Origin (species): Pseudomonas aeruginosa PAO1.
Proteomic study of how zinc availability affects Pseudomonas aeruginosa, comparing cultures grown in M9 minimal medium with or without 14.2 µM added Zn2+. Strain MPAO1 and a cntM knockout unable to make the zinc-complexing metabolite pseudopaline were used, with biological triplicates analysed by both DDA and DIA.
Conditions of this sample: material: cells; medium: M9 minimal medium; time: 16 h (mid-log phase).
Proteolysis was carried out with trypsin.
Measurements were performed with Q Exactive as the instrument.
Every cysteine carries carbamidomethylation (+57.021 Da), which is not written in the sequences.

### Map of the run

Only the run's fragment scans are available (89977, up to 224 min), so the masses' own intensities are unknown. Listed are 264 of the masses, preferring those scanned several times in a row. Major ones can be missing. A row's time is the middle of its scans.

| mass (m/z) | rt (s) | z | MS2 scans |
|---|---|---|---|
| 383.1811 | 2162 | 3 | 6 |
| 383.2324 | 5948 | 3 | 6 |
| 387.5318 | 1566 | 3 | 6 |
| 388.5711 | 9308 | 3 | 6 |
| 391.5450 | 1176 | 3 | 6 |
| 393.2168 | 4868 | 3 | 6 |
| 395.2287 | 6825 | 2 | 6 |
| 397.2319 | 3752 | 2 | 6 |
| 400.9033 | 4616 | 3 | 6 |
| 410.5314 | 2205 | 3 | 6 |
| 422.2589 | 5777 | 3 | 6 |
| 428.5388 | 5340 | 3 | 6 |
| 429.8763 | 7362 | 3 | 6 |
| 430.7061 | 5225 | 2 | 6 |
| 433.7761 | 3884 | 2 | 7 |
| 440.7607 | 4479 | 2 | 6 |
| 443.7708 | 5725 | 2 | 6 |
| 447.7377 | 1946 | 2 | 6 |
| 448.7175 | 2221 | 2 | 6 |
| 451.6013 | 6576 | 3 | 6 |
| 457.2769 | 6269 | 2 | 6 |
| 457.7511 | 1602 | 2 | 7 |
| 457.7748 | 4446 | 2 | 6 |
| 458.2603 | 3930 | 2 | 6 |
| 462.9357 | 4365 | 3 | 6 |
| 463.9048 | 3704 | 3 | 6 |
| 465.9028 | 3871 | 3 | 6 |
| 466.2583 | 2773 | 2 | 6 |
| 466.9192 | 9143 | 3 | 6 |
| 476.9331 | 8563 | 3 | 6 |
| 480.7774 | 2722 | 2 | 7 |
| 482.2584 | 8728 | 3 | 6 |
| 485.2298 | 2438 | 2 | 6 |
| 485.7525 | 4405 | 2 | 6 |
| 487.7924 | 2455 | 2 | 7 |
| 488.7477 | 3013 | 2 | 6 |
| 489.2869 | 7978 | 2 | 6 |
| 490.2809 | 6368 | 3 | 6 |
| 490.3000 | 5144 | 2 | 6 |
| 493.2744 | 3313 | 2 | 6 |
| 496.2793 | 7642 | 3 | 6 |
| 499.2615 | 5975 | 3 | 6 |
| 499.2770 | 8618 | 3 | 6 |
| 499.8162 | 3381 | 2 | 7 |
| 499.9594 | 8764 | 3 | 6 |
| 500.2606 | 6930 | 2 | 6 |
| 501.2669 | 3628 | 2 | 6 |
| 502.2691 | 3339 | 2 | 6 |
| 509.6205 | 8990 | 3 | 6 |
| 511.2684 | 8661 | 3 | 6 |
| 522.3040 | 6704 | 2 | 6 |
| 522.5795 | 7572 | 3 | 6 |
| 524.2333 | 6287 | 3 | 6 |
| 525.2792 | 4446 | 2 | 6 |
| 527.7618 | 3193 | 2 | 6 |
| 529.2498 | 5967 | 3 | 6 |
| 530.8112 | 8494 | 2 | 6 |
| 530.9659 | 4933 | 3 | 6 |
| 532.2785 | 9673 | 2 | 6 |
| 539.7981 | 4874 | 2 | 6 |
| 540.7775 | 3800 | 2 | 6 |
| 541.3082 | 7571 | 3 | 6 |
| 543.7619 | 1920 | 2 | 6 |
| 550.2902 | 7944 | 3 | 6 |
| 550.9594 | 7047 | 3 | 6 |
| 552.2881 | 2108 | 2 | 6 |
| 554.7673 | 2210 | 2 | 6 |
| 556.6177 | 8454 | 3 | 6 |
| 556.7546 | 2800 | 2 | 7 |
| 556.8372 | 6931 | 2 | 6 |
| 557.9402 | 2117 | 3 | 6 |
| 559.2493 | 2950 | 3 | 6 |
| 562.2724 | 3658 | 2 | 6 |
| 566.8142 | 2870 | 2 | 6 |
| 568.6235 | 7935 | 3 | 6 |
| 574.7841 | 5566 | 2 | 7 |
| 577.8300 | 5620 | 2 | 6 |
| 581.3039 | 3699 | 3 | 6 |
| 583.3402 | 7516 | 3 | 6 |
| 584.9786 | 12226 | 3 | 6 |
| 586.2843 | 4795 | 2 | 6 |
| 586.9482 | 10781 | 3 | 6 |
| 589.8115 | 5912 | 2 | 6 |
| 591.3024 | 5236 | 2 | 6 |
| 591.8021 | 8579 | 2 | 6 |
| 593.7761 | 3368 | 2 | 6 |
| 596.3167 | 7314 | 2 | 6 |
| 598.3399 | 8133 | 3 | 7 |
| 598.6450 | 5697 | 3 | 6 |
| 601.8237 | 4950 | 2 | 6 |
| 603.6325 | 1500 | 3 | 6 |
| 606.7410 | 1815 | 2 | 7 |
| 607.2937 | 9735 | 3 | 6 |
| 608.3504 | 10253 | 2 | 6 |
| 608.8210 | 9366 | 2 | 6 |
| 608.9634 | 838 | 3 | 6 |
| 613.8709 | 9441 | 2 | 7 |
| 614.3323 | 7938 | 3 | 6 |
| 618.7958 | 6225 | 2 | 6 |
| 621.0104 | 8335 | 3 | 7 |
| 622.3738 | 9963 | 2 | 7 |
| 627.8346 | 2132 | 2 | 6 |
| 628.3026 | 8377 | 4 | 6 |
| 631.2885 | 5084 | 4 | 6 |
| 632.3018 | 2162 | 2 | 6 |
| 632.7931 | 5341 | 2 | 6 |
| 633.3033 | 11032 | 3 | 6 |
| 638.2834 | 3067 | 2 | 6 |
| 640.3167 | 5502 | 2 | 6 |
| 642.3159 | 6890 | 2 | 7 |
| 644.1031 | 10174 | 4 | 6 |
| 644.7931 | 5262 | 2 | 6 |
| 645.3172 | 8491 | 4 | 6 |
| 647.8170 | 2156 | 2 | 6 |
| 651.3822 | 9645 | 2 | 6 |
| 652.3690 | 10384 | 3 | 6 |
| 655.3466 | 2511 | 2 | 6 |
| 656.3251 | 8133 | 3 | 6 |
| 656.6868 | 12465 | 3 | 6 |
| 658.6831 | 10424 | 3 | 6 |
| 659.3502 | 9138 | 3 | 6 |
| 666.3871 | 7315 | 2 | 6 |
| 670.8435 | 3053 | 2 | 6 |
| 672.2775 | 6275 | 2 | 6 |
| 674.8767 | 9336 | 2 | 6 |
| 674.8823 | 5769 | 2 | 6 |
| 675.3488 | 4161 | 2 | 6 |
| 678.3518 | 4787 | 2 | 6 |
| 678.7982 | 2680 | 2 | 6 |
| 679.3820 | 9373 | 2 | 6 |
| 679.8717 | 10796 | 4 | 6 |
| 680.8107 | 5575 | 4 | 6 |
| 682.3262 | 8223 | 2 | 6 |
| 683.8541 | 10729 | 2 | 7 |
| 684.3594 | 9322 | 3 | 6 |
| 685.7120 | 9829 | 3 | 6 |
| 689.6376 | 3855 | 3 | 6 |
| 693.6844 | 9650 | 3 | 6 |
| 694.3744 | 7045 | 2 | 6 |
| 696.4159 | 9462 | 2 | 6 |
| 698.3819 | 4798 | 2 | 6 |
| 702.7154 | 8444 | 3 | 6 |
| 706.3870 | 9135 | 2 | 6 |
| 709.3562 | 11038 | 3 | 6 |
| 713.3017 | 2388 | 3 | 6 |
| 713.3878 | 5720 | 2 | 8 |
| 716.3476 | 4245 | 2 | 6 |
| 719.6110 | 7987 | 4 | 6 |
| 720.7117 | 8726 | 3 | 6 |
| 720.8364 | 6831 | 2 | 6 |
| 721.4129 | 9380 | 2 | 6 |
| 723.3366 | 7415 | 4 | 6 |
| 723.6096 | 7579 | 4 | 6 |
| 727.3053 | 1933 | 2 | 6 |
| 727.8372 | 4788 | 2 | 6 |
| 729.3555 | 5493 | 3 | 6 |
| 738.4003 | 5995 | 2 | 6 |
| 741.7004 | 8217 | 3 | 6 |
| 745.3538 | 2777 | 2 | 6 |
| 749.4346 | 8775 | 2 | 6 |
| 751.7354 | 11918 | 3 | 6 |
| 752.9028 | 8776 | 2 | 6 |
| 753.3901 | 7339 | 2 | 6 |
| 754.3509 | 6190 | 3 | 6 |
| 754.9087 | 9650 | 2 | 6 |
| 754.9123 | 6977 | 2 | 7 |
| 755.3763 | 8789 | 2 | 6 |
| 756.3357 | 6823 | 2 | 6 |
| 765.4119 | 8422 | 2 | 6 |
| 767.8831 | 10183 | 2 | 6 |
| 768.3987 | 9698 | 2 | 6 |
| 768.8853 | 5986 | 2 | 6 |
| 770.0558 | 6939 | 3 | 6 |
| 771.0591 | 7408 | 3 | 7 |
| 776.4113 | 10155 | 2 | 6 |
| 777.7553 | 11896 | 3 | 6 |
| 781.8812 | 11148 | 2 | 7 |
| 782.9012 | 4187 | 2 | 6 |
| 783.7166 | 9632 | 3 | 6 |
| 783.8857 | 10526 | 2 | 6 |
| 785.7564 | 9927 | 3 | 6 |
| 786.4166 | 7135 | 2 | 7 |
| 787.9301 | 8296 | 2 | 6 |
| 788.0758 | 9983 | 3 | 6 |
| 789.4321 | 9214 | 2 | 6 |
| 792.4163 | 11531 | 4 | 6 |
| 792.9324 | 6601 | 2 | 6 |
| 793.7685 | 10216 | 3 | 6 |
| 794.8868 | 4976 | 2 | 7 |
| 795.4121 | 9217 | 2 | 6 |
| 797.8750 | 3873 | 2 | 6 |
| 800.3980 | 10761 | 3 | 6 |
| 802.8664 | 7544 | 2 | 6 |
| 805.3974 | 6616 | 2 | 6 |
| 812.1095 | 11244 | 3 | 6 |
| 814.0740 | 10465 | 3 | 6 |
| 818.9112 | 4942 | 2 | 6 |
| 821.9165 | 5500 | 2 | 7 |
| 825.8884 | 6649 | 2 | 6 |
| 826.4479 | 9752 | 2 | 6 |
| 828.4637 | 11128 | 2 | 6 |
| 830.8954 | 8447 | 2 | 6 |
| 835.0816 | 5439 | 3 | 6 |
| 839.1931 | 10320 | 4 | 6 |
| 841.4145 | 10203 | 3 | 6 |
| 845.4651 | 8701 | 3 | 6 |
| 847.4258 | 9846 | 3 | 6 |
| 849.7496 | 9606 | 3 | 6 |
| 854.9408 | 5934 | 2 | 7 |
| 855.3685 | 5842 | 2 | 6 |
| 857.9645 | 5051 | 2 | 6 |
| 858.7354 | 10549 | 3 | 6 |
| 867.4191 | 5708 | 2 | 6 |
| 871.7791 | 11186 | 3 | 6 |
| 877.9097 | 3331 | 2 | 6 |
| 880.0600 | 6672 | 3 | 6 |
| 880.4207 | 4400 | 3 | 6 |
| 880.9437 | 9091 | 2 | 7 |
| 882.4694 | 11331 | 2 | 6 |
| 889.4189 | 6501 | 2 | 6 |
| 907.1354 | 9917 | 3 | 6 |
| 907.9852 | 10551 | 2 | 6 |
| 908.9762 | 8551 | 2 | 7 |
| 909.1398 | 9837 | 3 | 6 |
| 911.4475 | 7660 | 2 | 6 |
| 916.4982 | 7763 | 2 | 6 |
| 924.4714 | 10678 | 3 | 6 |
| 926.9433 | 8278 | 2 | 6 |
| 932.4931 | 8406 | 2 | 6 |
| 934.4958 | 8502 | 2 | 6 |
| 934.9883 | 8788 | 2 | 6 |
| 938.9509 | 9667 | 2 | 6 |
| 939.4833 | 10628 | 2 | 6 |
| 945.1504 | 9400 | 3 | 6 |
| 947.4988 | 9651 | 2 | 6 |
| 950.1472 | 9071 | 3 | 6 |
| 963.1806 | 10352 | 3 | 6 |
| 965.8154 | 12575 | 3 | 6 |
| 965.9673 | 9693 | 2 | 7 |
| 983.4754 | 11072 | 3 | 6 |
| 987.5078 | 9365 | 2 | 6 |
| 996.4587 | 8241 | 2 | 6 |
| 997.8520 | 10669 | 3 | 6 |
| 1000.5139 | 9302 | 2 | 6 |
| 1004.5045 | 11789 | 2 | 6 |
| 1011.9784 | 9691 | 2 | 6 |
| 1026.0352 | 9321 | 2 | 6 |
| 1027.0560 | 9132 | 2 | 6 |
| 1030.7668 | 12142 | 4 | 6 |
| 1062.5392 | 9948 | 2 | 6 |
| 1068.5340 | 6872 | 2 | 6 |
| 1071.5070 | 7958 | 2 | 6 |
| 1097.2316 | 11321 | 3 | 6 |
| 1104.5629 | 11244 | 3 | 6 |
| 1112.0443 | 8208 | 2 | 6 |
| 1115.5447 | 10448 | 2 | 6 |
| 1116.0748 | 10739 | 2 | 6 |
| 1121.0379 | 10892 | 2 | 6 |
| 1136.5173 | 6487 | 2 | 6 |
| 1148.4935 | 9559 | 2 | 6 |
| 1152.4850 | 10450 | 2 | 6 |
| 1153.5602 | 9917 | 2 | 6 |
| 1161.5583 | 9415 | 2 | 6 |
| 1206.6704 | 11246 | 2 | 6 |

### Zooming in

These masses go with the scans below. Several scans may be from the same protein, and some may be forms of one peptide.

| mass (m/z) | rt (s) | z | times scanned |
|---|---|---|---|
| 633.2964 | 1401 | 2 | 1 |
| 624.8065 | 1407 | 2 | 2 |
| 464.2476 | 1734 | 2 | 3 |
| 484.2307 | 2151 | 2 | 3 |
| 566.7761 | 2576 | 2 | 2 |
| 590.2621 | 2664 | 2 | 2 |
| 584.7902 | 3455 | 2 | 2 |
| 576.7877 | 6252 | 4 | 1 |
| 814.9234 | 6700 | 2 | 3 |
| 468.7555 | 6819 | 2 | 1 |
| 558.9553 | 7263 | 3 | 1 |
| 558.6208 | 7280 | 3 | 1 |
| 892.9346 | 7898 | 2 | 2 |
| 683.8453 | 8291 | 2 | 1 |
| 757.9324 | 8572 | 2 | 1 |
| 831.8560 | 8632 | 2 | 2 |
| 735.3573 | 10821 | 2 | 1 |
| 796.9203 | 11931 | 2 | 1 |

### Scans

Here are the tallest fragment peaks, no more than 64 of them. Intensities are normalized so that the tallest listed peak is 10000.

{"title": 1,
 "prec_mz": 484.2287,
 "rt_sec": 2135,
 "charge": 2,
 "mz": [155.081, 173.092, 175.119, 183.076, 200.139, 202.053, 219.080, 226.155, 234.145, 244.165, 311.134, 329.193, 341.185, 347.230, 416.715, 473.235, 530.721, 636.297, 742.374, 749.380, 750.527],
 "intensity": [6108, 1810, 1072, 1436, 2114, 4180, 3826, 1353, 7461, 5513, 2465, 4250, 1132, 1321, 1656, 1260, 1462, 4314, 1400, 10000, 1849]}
Identified fragments:
ion	m/z
b2-CH4SO+	155.081
b2+	219.080
y2-H2O+	226.155
y2+	244.165
y3-NH3+	341.185
y4+	473.235
y5+	636.297
y6+	749.380
Sequences that fit:
1) AM(+15.99)LYDNPK (confidence 90%)
Protein: Uroporphyrinogen decarboxylase (hemE, P95458)

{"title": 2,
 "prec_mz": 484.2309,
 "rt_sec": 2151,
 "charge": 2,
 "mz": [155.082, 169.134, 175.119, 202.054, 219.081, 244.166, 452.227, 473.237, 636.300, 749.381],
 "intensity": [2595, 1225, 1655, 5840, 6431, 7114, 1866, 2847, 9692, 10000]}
Same precursor as scan 1 and at about the same time. Shared peaks include scan 1's b2+, y2+, y4+, y5+ and y6+.
Identified fragments:
ion	m/z
b2-CH4SO+	155.082
b2+	219.081
y2+	244.166
y4+	473.237
y5+	636.300
y6+	749.381
Sequences that fit:
1) AM(+15.99)LYDNPK (confidence 99%)
Protein: Uroporphyrinogen decarboxylase (hemE, P95458)

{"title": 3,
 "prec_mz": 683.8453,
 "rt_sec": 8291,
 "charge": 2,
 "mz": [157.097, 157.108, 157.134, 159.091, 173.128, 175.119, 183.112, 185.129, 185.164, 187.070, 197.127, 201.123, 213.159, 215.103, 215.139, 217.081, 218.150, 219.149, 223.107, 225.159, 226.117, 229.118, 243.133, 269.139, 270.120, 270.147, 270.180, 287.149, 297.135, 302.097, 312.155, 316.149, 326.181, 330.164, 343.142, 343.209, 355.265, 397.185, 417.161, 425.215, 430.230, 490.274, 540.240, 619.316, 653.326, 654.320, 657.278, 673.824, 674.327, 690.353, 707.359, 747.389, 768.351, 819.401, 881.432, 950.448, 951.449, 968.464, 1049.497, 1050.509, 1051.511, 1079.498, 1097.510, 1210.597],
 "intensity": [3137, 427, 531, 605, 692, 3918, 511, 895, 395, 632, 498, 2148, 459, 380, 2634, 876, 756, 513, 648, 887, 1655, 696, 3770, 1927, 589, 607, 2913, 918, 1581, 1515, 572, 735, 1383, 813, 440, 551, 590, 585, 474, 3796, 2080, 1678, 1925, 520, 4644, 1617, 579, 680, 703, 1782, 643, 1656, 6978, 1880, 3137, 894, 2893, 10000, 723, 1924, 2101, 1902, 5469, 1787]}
Identified fragments:
ion	m/z
b2+	157.097
y1-H2O+	157.108
SI-CO internal	173.128
y1+	175.119
SI-H2O internal	183.112
VL-CO internal	185.164
SI internal	201.123
VL internal	213.159
LE-CO internal	215.139
ES internal	217.081
ID internal	229.118
LE internal	243.133
b3+	270.180
LES-H2O internal	312.155
SID internal	316.149
LES internal	330.164
y3+	425.215
y4+	540.240
y5+	653.326
y6+	768.351
y7+	881.432
y8-H2O+	950.448
y8-NH3+	951.449
y8+	968.464
y9-H2O+	1079.498
y9+	1097.510
y10+	1210.597
Sequences that fit:
1) GVLESIDIDSYR (confidence 99%)
Protein: Helicase ATP-binding domain-containing protein (PA2732, Q9I0B0)
Looks chimeric with: QWVMEAEFPAR, charge 2, m/z 682.32; its peaks: y3+ 343.209, y4+ 490.274, y5+ 619.316, y6+ 690.353, y7+ 819.401

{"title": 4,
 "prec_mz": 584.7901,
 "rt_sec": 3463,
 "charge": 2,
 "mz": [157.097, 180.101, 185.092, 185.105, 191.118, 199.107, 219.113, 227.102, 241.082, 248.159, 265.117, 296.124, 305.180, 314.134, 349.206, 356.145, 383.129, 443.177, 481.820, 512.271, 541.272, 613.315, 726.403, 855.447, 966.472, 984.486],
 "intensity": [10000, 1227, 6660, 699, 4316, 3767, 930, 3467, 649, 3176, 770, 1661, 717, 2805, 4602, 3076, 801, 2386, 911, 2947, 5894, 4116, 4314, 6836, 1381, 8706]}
Identified fragments:
ion	m/z
a2+	157.097
b2+	185.092
PE-CO internal	199.107
PE internal	227.102
y2+	248.159
TY internal	265.117
b3-H2O+	296.124
b3+	314.134
y3+	349.206
PEE internal	356.145
b4+	443.177
y4+	512.271
y9++	541.272
y5+	613.315
y6+	726.403
y7+	855.447
y8-H2O+	966.472
y8+	984.486
Sequences that fit:
1) SPEELTYTTK (confidence 99%)
Protein: Helicase ATP-binding domain-containing protein (PA2732, Q9I0B0)

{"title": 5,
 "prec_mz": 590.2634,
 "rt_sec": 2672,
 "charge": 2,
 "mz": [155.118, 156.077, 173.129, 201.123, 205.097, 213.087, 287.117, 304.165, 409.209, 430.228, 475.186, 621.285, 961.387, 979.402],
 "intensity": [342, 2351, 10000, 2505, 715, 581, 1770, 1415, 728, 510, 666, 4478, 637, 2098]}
Identified fragments:
ion	m/z
a2+	173.129
b2+	201.123
DP internal	213.087
y3+	409.209
y5+	621.285
y8-H2O+	961.387
y8+	979.402
Sequences that fit:
1) TVENDPDFDK (confidence 90%)
Protein: Helicase ATP-binding domain-containing protein (PA2732, Q9I0B0)

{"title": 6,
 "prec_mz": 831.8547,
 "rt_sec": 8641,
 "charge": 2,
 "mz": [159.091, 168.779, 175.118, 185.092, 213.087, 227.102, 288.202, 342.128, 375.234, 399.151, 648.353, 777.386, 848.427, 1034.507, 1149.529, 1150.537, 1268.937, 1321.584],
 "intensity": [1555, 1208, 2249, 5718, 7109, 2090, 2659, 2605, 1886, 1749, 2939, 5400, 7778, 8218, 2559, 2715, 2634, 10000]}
Identified fragments:
ion	m/z
Imm-W	159.091
y1+	175.118
a2+	185.092
b2+	213.087
PE internal	227.102
y2+	288.202
b3+	342.128
y3+	375.234
b4+	399.151
y5+	648.353
y6+	777.386
y7+	848.427
y8+	1034.507
y9+	1149.529
y9+ isotope	1150.537
y11+	1321.584
Sequences that fit:
1) DPEGDDWAECLSIR (confidence 99%)
Protein: Helicase ATP-binding domain-containing protein (PA2732, Q9I0B0)

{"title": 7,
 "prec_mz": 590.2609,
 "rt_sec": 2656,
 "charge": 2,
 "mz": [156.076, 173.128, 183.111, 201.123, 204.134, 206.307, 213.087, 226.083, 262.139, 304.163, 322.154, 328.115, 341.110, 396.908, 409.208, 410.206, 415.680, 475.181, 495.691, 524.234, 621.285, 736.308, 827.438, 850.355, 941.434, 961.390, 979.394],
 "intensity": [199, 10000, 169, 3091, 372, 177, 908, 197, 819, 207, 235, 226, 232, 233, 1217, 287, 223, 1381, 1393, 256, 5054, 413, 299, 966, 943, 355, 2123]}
The same precursor as scan 5 and at about the same time. Recurring here: that scan's b2+, y3+, y5+ and y8+.
Identified fragments:
ion	m/z
a2+	173.128
b2-H2O+	183.111
b2+	201.123
DP internal	213.087
y2+	262.139
DPD internal	328.115
y3+	409.208
DPDF internal	475.181
y4+	524.234
y5+	621.285
y6+	736.308
y7+	850.355
y8-H2O+	961.390
y8+	979.394
Sequences that fit:
1) TVENDPDFDK (confidence 99%)
Protein: Helicase ATP-binding domain-containing protein (PA2732, Q9I0B0)

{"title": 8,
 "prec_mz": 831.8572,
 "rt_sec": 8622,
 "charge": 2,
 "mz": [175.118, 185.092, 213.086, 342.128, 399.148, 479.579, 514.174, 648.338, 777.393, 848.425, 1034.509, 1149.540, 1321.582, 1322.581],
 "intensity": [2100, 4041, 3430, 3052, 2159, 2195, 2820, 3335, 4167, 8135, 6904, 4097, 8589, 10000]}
The same precursor as scan 6 and at about the same time. The peaks in common include scan 6's b4+, y1+, y5+, y6+, y7+, y8+, y9+ and y11+.
Identified fragments:
ion	m/z
y1+	175.118
a2+	185.092
b2+	213.086
b3+	342.128
b4+	399.148
b5+	514.174
y5+	648.338
y6+	777.393
y7+	848.425
y8+	1034.509
y9+	1149.540
y11+	1321.582
y11+ isotope	1322.581
Sequences that fit:
1) DPEGDDWAECLSIR (confidence 99%)
Protein: Helicase ATP-binding domain-containing protein (PA2732, Q9I0B0)

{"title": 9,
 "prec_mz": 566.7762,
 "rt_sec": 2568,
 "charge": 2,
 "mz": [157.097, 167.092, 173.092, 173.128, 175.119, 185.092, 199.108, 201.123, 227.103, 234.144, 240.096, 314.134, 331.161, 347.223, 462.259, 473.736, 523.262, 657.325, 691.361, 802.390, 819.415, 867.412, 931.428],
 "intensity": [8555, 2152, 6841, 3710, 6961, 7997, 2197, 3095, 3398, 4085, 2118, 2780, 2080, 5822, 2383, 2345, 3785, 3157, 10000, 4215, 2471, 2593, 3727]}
Identified fragments:
ion	m/z
a2+	157.097
LS-CO internal	173.128
b2+	185.092
PE-CO internal	199.108
LS internal	201.123
PE internal	227.103
y2+	234.144
b3+	314.134
y3+	347.223
y4+	462.259
y10++	523.262
y7+	691.361
y8-NH3+	802.390
y8+	819.415
y9-NH3+	931.428
Sequences that fit:
1) SPEQSAADLSK (confidence 99%)
Protein: Bacterial virulence domain-containing protein (PA0919, Q9I538)

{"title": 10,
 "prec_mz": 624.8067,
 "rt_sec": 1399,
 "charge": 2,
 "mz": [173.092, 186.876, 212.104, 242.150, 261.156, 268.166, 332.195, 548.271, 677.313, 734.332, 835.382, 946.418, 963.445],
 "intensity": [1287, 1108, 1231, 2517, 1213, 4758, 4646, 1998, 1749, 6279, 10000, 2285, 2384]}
Identified fragments:
ion	m/z
b2+	173.092
IQ internal	242.150
y2+	261.156
b3-H2O+	268.166
y3+	332.195
y5+	548.271
y6+	677.313
y7+	734.332
y8+	835.382
y9-NH3+	946.418
y9+	963.445
Sequences that fit:
1) ATIQTGETDANK (confidence 99%)
Protein: Helicase ATP-binding domain-containing protein (PA2732, Q9I0B0)

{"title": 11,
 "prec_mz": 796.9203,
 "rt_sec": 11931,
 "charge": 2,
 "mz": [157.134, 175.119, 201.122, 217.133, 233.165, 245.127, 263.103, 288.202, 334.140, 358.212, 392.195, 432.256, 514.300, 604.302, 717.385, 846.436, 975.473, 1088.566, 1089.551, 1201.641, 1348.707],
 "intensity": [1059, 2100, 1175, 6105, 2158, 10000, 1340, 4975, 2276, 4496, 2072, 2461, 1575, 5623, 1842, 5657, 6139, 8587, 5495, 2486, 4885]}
Identified fragments:
ion	m/z
y1+	175.119
LS internal	201.122
a2+	217.133
b2+	245.127
PFI internal	358.212
b3+	392.195
y4+	432.256
y6+	604.302
y7+	717.385
y8+	846.436
y9+	975.473
y10+	1088.566
y11+	1201.641
y12+	1348.707
Sequences that fit:
1) FPFILEEIGDLSGR (confidence 99%)
Protein: Helicase ATP-binding domain-containing protein (PA2732, Q9I0B0)

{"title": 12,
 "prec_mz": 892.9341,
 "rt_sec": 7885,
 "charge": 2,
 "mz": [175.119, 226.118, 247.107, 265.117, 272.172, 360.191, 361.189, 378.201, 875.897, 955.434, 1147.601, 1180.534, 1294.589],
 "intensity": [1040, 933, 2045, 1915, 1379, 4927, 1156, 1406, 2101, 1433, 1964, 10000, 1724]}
Identified fragments:
ion	m/z
y1+	175.119
PQ internal	226.118
b2-H2O+	247.107
b2+	265.117
b3-H2O+	360.191
b3+	378.201
y7+	955.434
y9+	1180.534
y10+	1294.589
Sequences that fit:
1) YTLLNPQYTLNECR (confidence 90%)
Protein: Uncharacterized protein (PA0926, Q9I531)

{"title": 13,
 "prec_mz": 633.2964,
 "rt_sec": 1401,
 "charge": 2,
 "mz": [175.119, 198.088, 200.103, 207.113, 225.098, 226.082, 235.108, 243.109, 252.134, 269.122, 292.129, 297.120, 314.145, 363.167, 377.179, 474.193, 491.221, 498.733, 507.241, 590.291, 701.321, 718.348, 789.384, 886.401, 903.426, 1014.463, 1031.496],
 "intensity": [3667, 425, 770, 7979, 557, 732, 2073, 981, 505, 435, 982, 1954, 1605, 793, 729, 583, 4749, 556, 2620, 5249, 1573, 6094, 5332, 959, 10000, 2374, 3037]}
Identified fragments:
ion	m/z
y1+	175.119
AQ internal	200.103
a2+	207.113
b2+	235.108
QN internal	243.109
YQ internal	292.129
QNA internal	314.145
b3+	363.167
y3+	377.179
y4-NH3+	474.193
y4+	491.221
y9-H2O++	507.241
y5+	590.291
y6-NH3+	701.321
y6+	718.348
y7+	789.384
y8-NH3+	886.401
y8+	903.426
y9-NH3+	1014.463
y9+	1031.496
Sequences that fit:
1) AYQNAQVNSDR (confidence 99%)
Protein: Helicase ATP-binding domain-containing protein (PA2732, Q9I0B0)

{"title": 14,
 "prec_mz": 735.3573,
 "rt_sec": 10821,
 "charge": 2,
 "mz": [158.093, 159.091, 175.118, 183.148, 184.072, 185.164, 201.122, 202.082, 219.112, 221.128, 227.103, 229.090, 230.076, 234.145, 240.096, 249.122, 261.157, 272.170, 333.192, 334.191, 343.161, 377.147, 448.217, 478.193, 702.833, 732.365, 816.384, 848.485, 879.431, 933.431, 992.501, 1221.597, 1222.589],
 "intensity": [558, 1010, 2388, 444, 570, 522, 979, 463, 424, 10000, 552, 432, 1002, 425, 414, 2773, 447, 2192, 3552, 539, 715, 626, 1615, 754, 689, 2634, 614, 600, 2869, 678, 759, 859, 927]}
Identified fragments:
ion	m/z
Imm-W	159.091
ND-CO internal	202.082
a2+	221.128
ND internal	230.076
b2+	249.122
LF internal	261.157
y2+	333.192
NDL internal	343.161
FND internal	377.147
y3+	448.217
b4+	478.193
y6+	732.365
y7+	879.431
y10+	1221.597
Sequences that fit:
1) TFNDLFGNIDWK (confidence 99%)
Protein: Helicase ATP-binding domain-containing protein (PA2732, Q9I0B0)

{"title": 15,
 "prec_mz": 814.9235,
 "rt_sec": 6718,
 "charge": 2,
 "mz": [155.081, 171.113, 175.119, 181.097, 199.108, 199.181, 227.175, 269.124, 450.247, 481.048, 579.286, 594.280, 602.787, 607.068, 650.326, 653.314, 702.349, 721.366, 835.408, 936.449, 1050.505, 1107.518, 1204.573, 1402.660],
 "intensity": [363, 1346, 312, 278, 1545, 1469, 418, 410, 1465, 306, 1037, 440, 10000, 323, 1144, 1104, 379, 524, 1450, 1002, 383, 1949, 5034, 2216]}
Identified fragments:
ion	m/z
PG internal	155.081
PT-CO internal	171.113
y1+	175.119
PT-H2O internal	181.097
PT internal	199.108
a2+	199.181
b2+	227.175
PGN internal	269.124
y4+	450.247
y5+	579.286
y12-NH3++	594.280
y12++	602.787
y6+	650.326
y13++	653.314
y7+	721.366
y8+	835.408
y9+	936.449
y10+	1050.505
y11+	1107.518
y12+	1204.573
y14+	1402.660
Sequences that fit:
1) LLPTPGNTNAAEAFGR (confidence 99%)
Protein: Helicase ATP-binding domain-containing protein (PA2732, Q9I0B0)

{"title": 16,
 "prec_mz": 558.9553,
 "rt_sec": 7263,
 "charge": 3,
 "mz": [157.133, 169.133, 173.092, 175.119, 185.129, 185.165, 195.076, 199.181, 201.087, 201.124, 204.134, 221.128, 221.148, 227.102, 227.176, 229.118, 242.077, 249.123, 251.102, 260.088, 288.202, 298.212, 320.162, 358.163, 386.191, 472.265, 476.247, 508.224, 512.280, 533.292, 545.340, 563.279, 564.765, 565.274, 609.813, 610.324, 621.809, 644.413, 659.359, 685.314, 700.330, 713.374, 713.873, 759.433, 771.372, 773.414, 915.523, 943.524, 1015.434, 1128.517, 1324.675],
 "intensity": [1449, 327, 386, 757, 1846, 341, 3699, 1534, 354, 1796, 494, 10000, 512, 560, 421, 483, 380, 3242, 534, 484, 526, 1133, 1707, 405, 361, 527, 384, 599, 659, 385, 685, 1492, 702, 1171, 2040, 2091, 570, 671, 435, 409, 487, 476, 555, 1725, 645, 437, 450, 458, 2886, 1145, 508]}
Identified fragments:
ion	m/z
AL-CO internal	157.133
EA-CO internal	173.092
AL internal	185.129
LL-CO internal	199.181
EA internal	201.087
ID-CO internal	201.124
y2+	204.134
a2+	221.128
LL internal	227.176
ID internal	229.118
b2+	249.123
ALL internal	298.212
b3+	320.162
IDE internal	358.163
y8++	386.191
y5+	476.247
y10++	508.224
y6+	563.279
y11++	564.765
y7+	700.330
y14++	713.374
y14++ isotope	713.873
y8+	771.372
y10+	1015.434
y11+	1128.517
Sequences that fit:
1) TFALLIDEAHSSQGGK picked at isotope +1 (confidence 99%)
Protein: Helicase ATP-binding domain-containing protein (PA2732, Q9I0B0)

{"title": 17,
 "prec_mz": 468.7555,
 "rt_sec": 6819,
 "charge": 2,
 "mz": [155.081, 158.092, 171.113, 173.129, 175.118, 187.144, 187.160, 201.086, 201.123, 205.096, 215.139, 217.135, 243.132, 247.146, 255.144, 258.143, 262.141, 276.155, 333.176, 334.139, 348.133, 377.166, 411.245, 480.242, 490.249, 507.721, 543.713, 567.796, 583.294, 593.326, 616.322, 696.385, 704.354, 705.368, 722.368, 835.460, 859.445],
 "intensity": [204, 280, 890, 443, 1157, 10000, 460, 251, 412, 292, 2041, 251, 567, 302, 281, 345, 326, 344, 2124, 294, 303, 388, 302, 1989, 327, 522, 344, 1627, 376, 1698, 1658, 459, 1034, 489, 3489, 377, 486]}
Identified fragments:
ion	m/z
a2+	187.144
FG internal	205.096
b2+	215.139
LE internal	243.132
y2-H2O+	258.143
y2+	276.155
y3+	333.176
FGE internal	334.139
y4+	480.242
y5+	593.326
y6-H2O+	704.354
y6+	722.368
y7+	835.460
Sequences that fit:
1) TLELFGEK (confidence 99%)
Protein: Helicase ATP-binding domain-containing protein (PA2732, Q9I0B0)

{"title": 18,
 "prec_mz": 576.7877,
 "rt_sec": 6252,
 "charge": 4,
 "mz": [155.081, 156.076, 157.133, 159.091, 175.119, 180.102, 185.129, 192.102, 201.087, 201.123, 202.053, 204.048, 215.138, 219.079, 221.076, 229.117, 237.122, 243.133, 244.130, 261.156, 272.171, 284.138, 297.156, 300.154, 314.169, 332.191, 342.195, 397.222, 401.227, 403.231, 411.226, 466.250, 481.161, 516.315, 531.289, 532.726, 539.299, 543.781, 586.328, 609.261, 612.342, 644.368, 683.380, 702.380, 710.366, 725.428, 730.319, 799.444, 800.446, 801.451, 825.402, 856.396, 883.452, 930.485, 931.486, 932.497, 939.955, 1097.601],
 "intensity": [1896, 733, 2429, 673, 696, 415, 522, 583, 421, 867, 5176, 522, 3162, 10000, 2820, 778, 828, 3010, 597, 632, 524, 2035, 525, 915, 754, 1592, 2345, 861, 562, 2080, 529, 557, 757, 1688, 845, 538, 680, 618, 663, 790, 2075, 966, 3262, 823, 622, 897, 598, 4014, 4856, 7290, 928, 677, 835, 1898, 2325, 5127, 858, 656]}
Identified fragments:
ion	m/z
y1+	175.119
a2+	215.138
b2+	243.133
y2+	272.171
b3+	314.169
y6++	342.195
y5+	586.328
y6+	683.380
y14++	710.366
y16++	825.402
y8+	883.452
y10+	1097.601
Sequences that fit:
1) LEALDLDDGGHATLAEPGEKPR (confidence 90%)
Protein: Bacterial virulence domain-containing protein (PA0919, Q9I538)

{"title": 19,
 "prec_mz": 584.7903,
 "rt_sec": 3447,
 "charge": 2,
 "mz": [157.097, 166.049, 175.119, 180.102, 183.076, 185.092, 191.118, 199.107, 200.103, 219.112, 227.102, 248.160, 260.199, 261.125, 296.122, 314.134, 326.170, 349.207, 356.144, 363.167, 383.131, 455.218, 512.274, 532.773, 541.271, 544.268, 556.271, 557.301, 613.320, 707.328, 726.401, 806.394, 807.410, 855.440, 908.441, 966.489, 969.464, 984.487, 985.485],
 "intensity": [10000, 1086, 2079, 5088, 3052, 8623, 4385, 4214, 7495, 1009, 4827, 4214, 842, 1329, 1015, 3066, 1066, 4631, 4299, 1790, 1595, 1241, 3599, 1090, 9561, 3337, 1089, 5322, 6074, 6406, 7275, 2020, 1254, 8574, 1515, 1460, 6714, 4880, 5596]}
The same precursor as scan 4 and at about the same time. The peaks in common include scan 4's y2+, y3+, y4+, y5+, y6+, y7+, y8+ and y9++.
Identified fragments:
ion	m/z
a2+	157.097
b2+	185.092
PE-CO internal	199.107
PE internal	227.102
y2+	248.160
b3-H2O+	296.122
b3+	314.134
y3+	349.207
PEE internal	356.144
y4+	512.274
y9++	541.271
y5+	613.320
y6+	726.401
y7+	855.440
y8-H2O+	966.489
y8+	984.487
y8+ isotope	985.485
Sequences that fit:
1) SPEELTYTTK (confidence 99%)
Protein: Helicase ATP-binding domain-containing protein (PA2732, Q9I0B0)

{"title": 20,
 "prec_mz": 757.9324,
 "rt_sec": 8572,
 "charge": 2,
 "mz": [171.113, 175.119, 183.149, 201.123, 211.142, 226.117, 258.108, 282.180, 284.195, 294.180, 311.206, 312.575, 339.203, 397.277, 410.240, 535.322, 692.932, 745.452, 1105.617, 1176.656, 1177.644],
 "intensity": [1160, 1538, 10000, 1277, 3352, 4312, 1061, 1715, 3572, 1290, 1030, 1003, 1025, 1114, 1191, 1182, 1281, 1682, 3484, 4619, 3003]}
Identified fragments:
ion	m/z
b3+	226.117
API internal	282.180
y2+	294.180
a4+	311.206
b4+	339.203
b5+	410.240
y5+	535.322
y7+	745.452
y11+	1105.617
y12+	1176.656
Sequences that fit:
1) GAPIATSATPIAAVFK (confidence 90%)
Protein: L-lactate permease (lldP, Q9HV38)

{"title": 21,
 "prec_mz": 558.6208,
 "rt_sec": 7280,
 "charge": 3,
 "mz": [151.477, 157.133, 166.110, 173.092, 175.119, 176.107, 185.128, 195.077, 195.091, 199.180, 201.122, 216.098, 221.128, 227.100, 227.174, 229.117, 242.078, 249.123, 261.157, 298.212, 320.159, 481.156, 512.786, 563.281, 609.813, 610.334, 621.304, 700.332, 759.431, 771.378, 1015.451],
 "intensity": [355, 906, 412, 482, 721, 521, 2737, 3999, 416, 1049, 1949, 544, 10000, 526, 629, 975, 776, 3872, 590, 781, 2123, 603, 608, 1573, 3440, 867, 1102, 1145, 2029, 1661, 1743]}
Identified fragments:
ion	m/z
AL-CO internal	157.133
AL internal	185.128
LL-CO internal	199.180
ID-CO internal	201.122
SQ internal	216.098
a2+	221.128
LL internal	227.174
ID internal	229.117
b2+	249.123
y3+	261.157
ALL internal	298.212
b3+	320.159
y6+	563.281
y12++	621.304
y7+	700.332
y8+	771.378
y10+	1015.451
Sequences that fit:
1) TFALLIDEAHSSQGGK (confidence 99%)
Protein: Helicase ATP-binding domain-containing protein (PA2732, Q9I0B0)

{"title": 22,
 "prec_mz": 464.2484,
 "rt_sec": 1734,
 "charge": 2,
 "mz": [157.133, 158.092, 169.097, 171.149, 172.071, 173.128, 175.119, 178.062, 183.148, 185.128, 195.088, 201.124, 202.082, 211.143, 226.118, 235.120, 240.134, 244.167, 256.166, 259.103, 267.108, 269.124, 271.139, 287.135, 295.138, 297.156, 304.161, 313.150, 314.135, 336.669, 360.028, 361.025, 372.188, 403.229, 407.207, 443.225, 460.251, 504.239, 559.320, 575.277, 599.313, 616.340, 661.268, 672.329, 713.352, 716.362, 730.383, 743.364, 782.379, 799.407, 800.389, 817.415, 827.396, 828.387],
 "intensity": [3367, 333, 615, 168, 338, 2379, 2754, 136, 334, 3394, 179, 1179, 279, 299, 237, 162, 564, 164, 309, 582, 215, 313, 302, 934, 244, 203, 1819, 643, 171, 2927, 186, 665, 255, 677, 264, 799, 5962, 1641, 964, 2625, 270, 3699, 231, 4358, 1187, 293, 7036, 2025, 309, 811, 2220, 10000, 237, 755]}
Identified fragments:
ion	m/z
a2+	157.133
y1-NH3+	158.092
y1+	175.119
b2+	185.128
APA internal	240.134
b3+	256.166
y2-NH3+	287.135
y2+	304.161
y6++	336.669
y7++	372.188
y4+	504.239
y5+	575.277
y6+	672.329
y7+	743.364
Sequences that fit:
1) ALAPAAEER (confidence 99%)
Protein: Uncharacterized protein (PA0926, Q9I531)

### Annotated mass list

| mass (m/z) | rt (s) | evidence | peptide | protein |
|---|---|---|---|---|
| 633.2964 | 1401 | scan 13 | AYQNAQVNSDR | Helicase ATP-binding domain-containing protein (Q9I0B0) |
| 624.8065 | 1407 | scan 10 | ATIQTGETDANK | Helicase ATP-binding domain-containing protein (Q9I0B0) |
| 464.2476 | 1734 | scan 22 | ALAPAAEER | Uncharacterized protein (Q9I531) |
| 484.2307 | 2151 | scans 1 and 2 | AM(+15.99)LYDNPK | hemE |
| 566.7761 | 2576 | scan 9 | SPEQSAADLSK | Bacterial virulence domain-containing protein (Q9I538) |
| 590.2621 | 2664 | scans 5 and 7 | TVENDPDFDK | Helicase ATP-binding domain-containing protein (Q9I0B0) |
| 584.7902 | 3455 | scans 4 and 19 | SPEELTYTTK | Helicase ATP-binding domain-containing protein (Q9I0B0) |
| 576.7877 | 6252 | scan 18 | LEALDLDDGGHATLAEPGEKPR | Bacterial virulence domain-containing protein (Q9I538) |
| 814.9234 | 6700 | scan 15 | LLPTPGNTNAAEAFGR | Helicase ATP-binding domain-containing protein (Q9I0B0) |
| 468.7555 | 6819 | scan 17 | TLELFGEK | Helicase ATP-binding domain-containing protein (Q9I0B0) |
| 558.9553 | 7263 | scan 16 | TFALLIDEAHSSQGGK picked at isotope +1 | Helicase ATP-binding domain-containing protein (Q9I0B0) |
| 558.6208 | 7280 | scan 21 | TFALLIDEAHSSQGGK | Helicase ATP-binding domain-containing protein (Q9I0B0) |
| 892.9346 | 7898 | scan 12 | YTLLNPQYTLNECR | Uncharacterized protein (Q9I531) |
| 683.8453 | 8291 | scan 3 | GVLESIDIDSYR | Helicase ATP-binding domain-containing protein (Q9I0B0) |
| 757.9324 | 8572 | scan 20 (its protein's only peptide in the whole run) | GAPIATSATPIAAVFK | lldP (rests on one peptide) |
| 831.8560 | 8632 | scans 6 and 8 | DPEGDDWAECLSIR | Helicase ATP-binding domain-containing protein (Q9I0B0) |
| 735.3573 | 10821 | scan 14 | TFNDLFGNIDWK | Helicase ATP-binding domain-containing protein (Q9I0B0) |
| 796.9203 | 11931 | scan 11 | FPFILEEIGDLSGR | Helicase ATP-binding domain-containing protein (Q9I0B0) |

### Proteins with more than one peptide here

- Scans 3, 4, 5, 6, 7, 8, 10, 11, 13, 14, 15, 16, 17, 19 and 21: 11 peptides of Helicase ATP-binding domain-containing protein (PA2732, Q9I0B0). These scans cover residues 124-139, 413-442, 499-506, 517-526, 553-562, 745-756, 864-875, 918-929, 951-961 and 1120-1133 of its 1146 residues.
- Scans 9 and 18: 2 peptides of Bacterial virulence domain-containing protein (PA0919, Q9I538). These scans cover residues 36-57 and 277-287 of its 427 residues.
- Scans 12 and 22: 2 peptides of Uncharacterized protein (PA0926, Q9I531). These scans cover residues 8-21 and 114-122 of its 141 residues.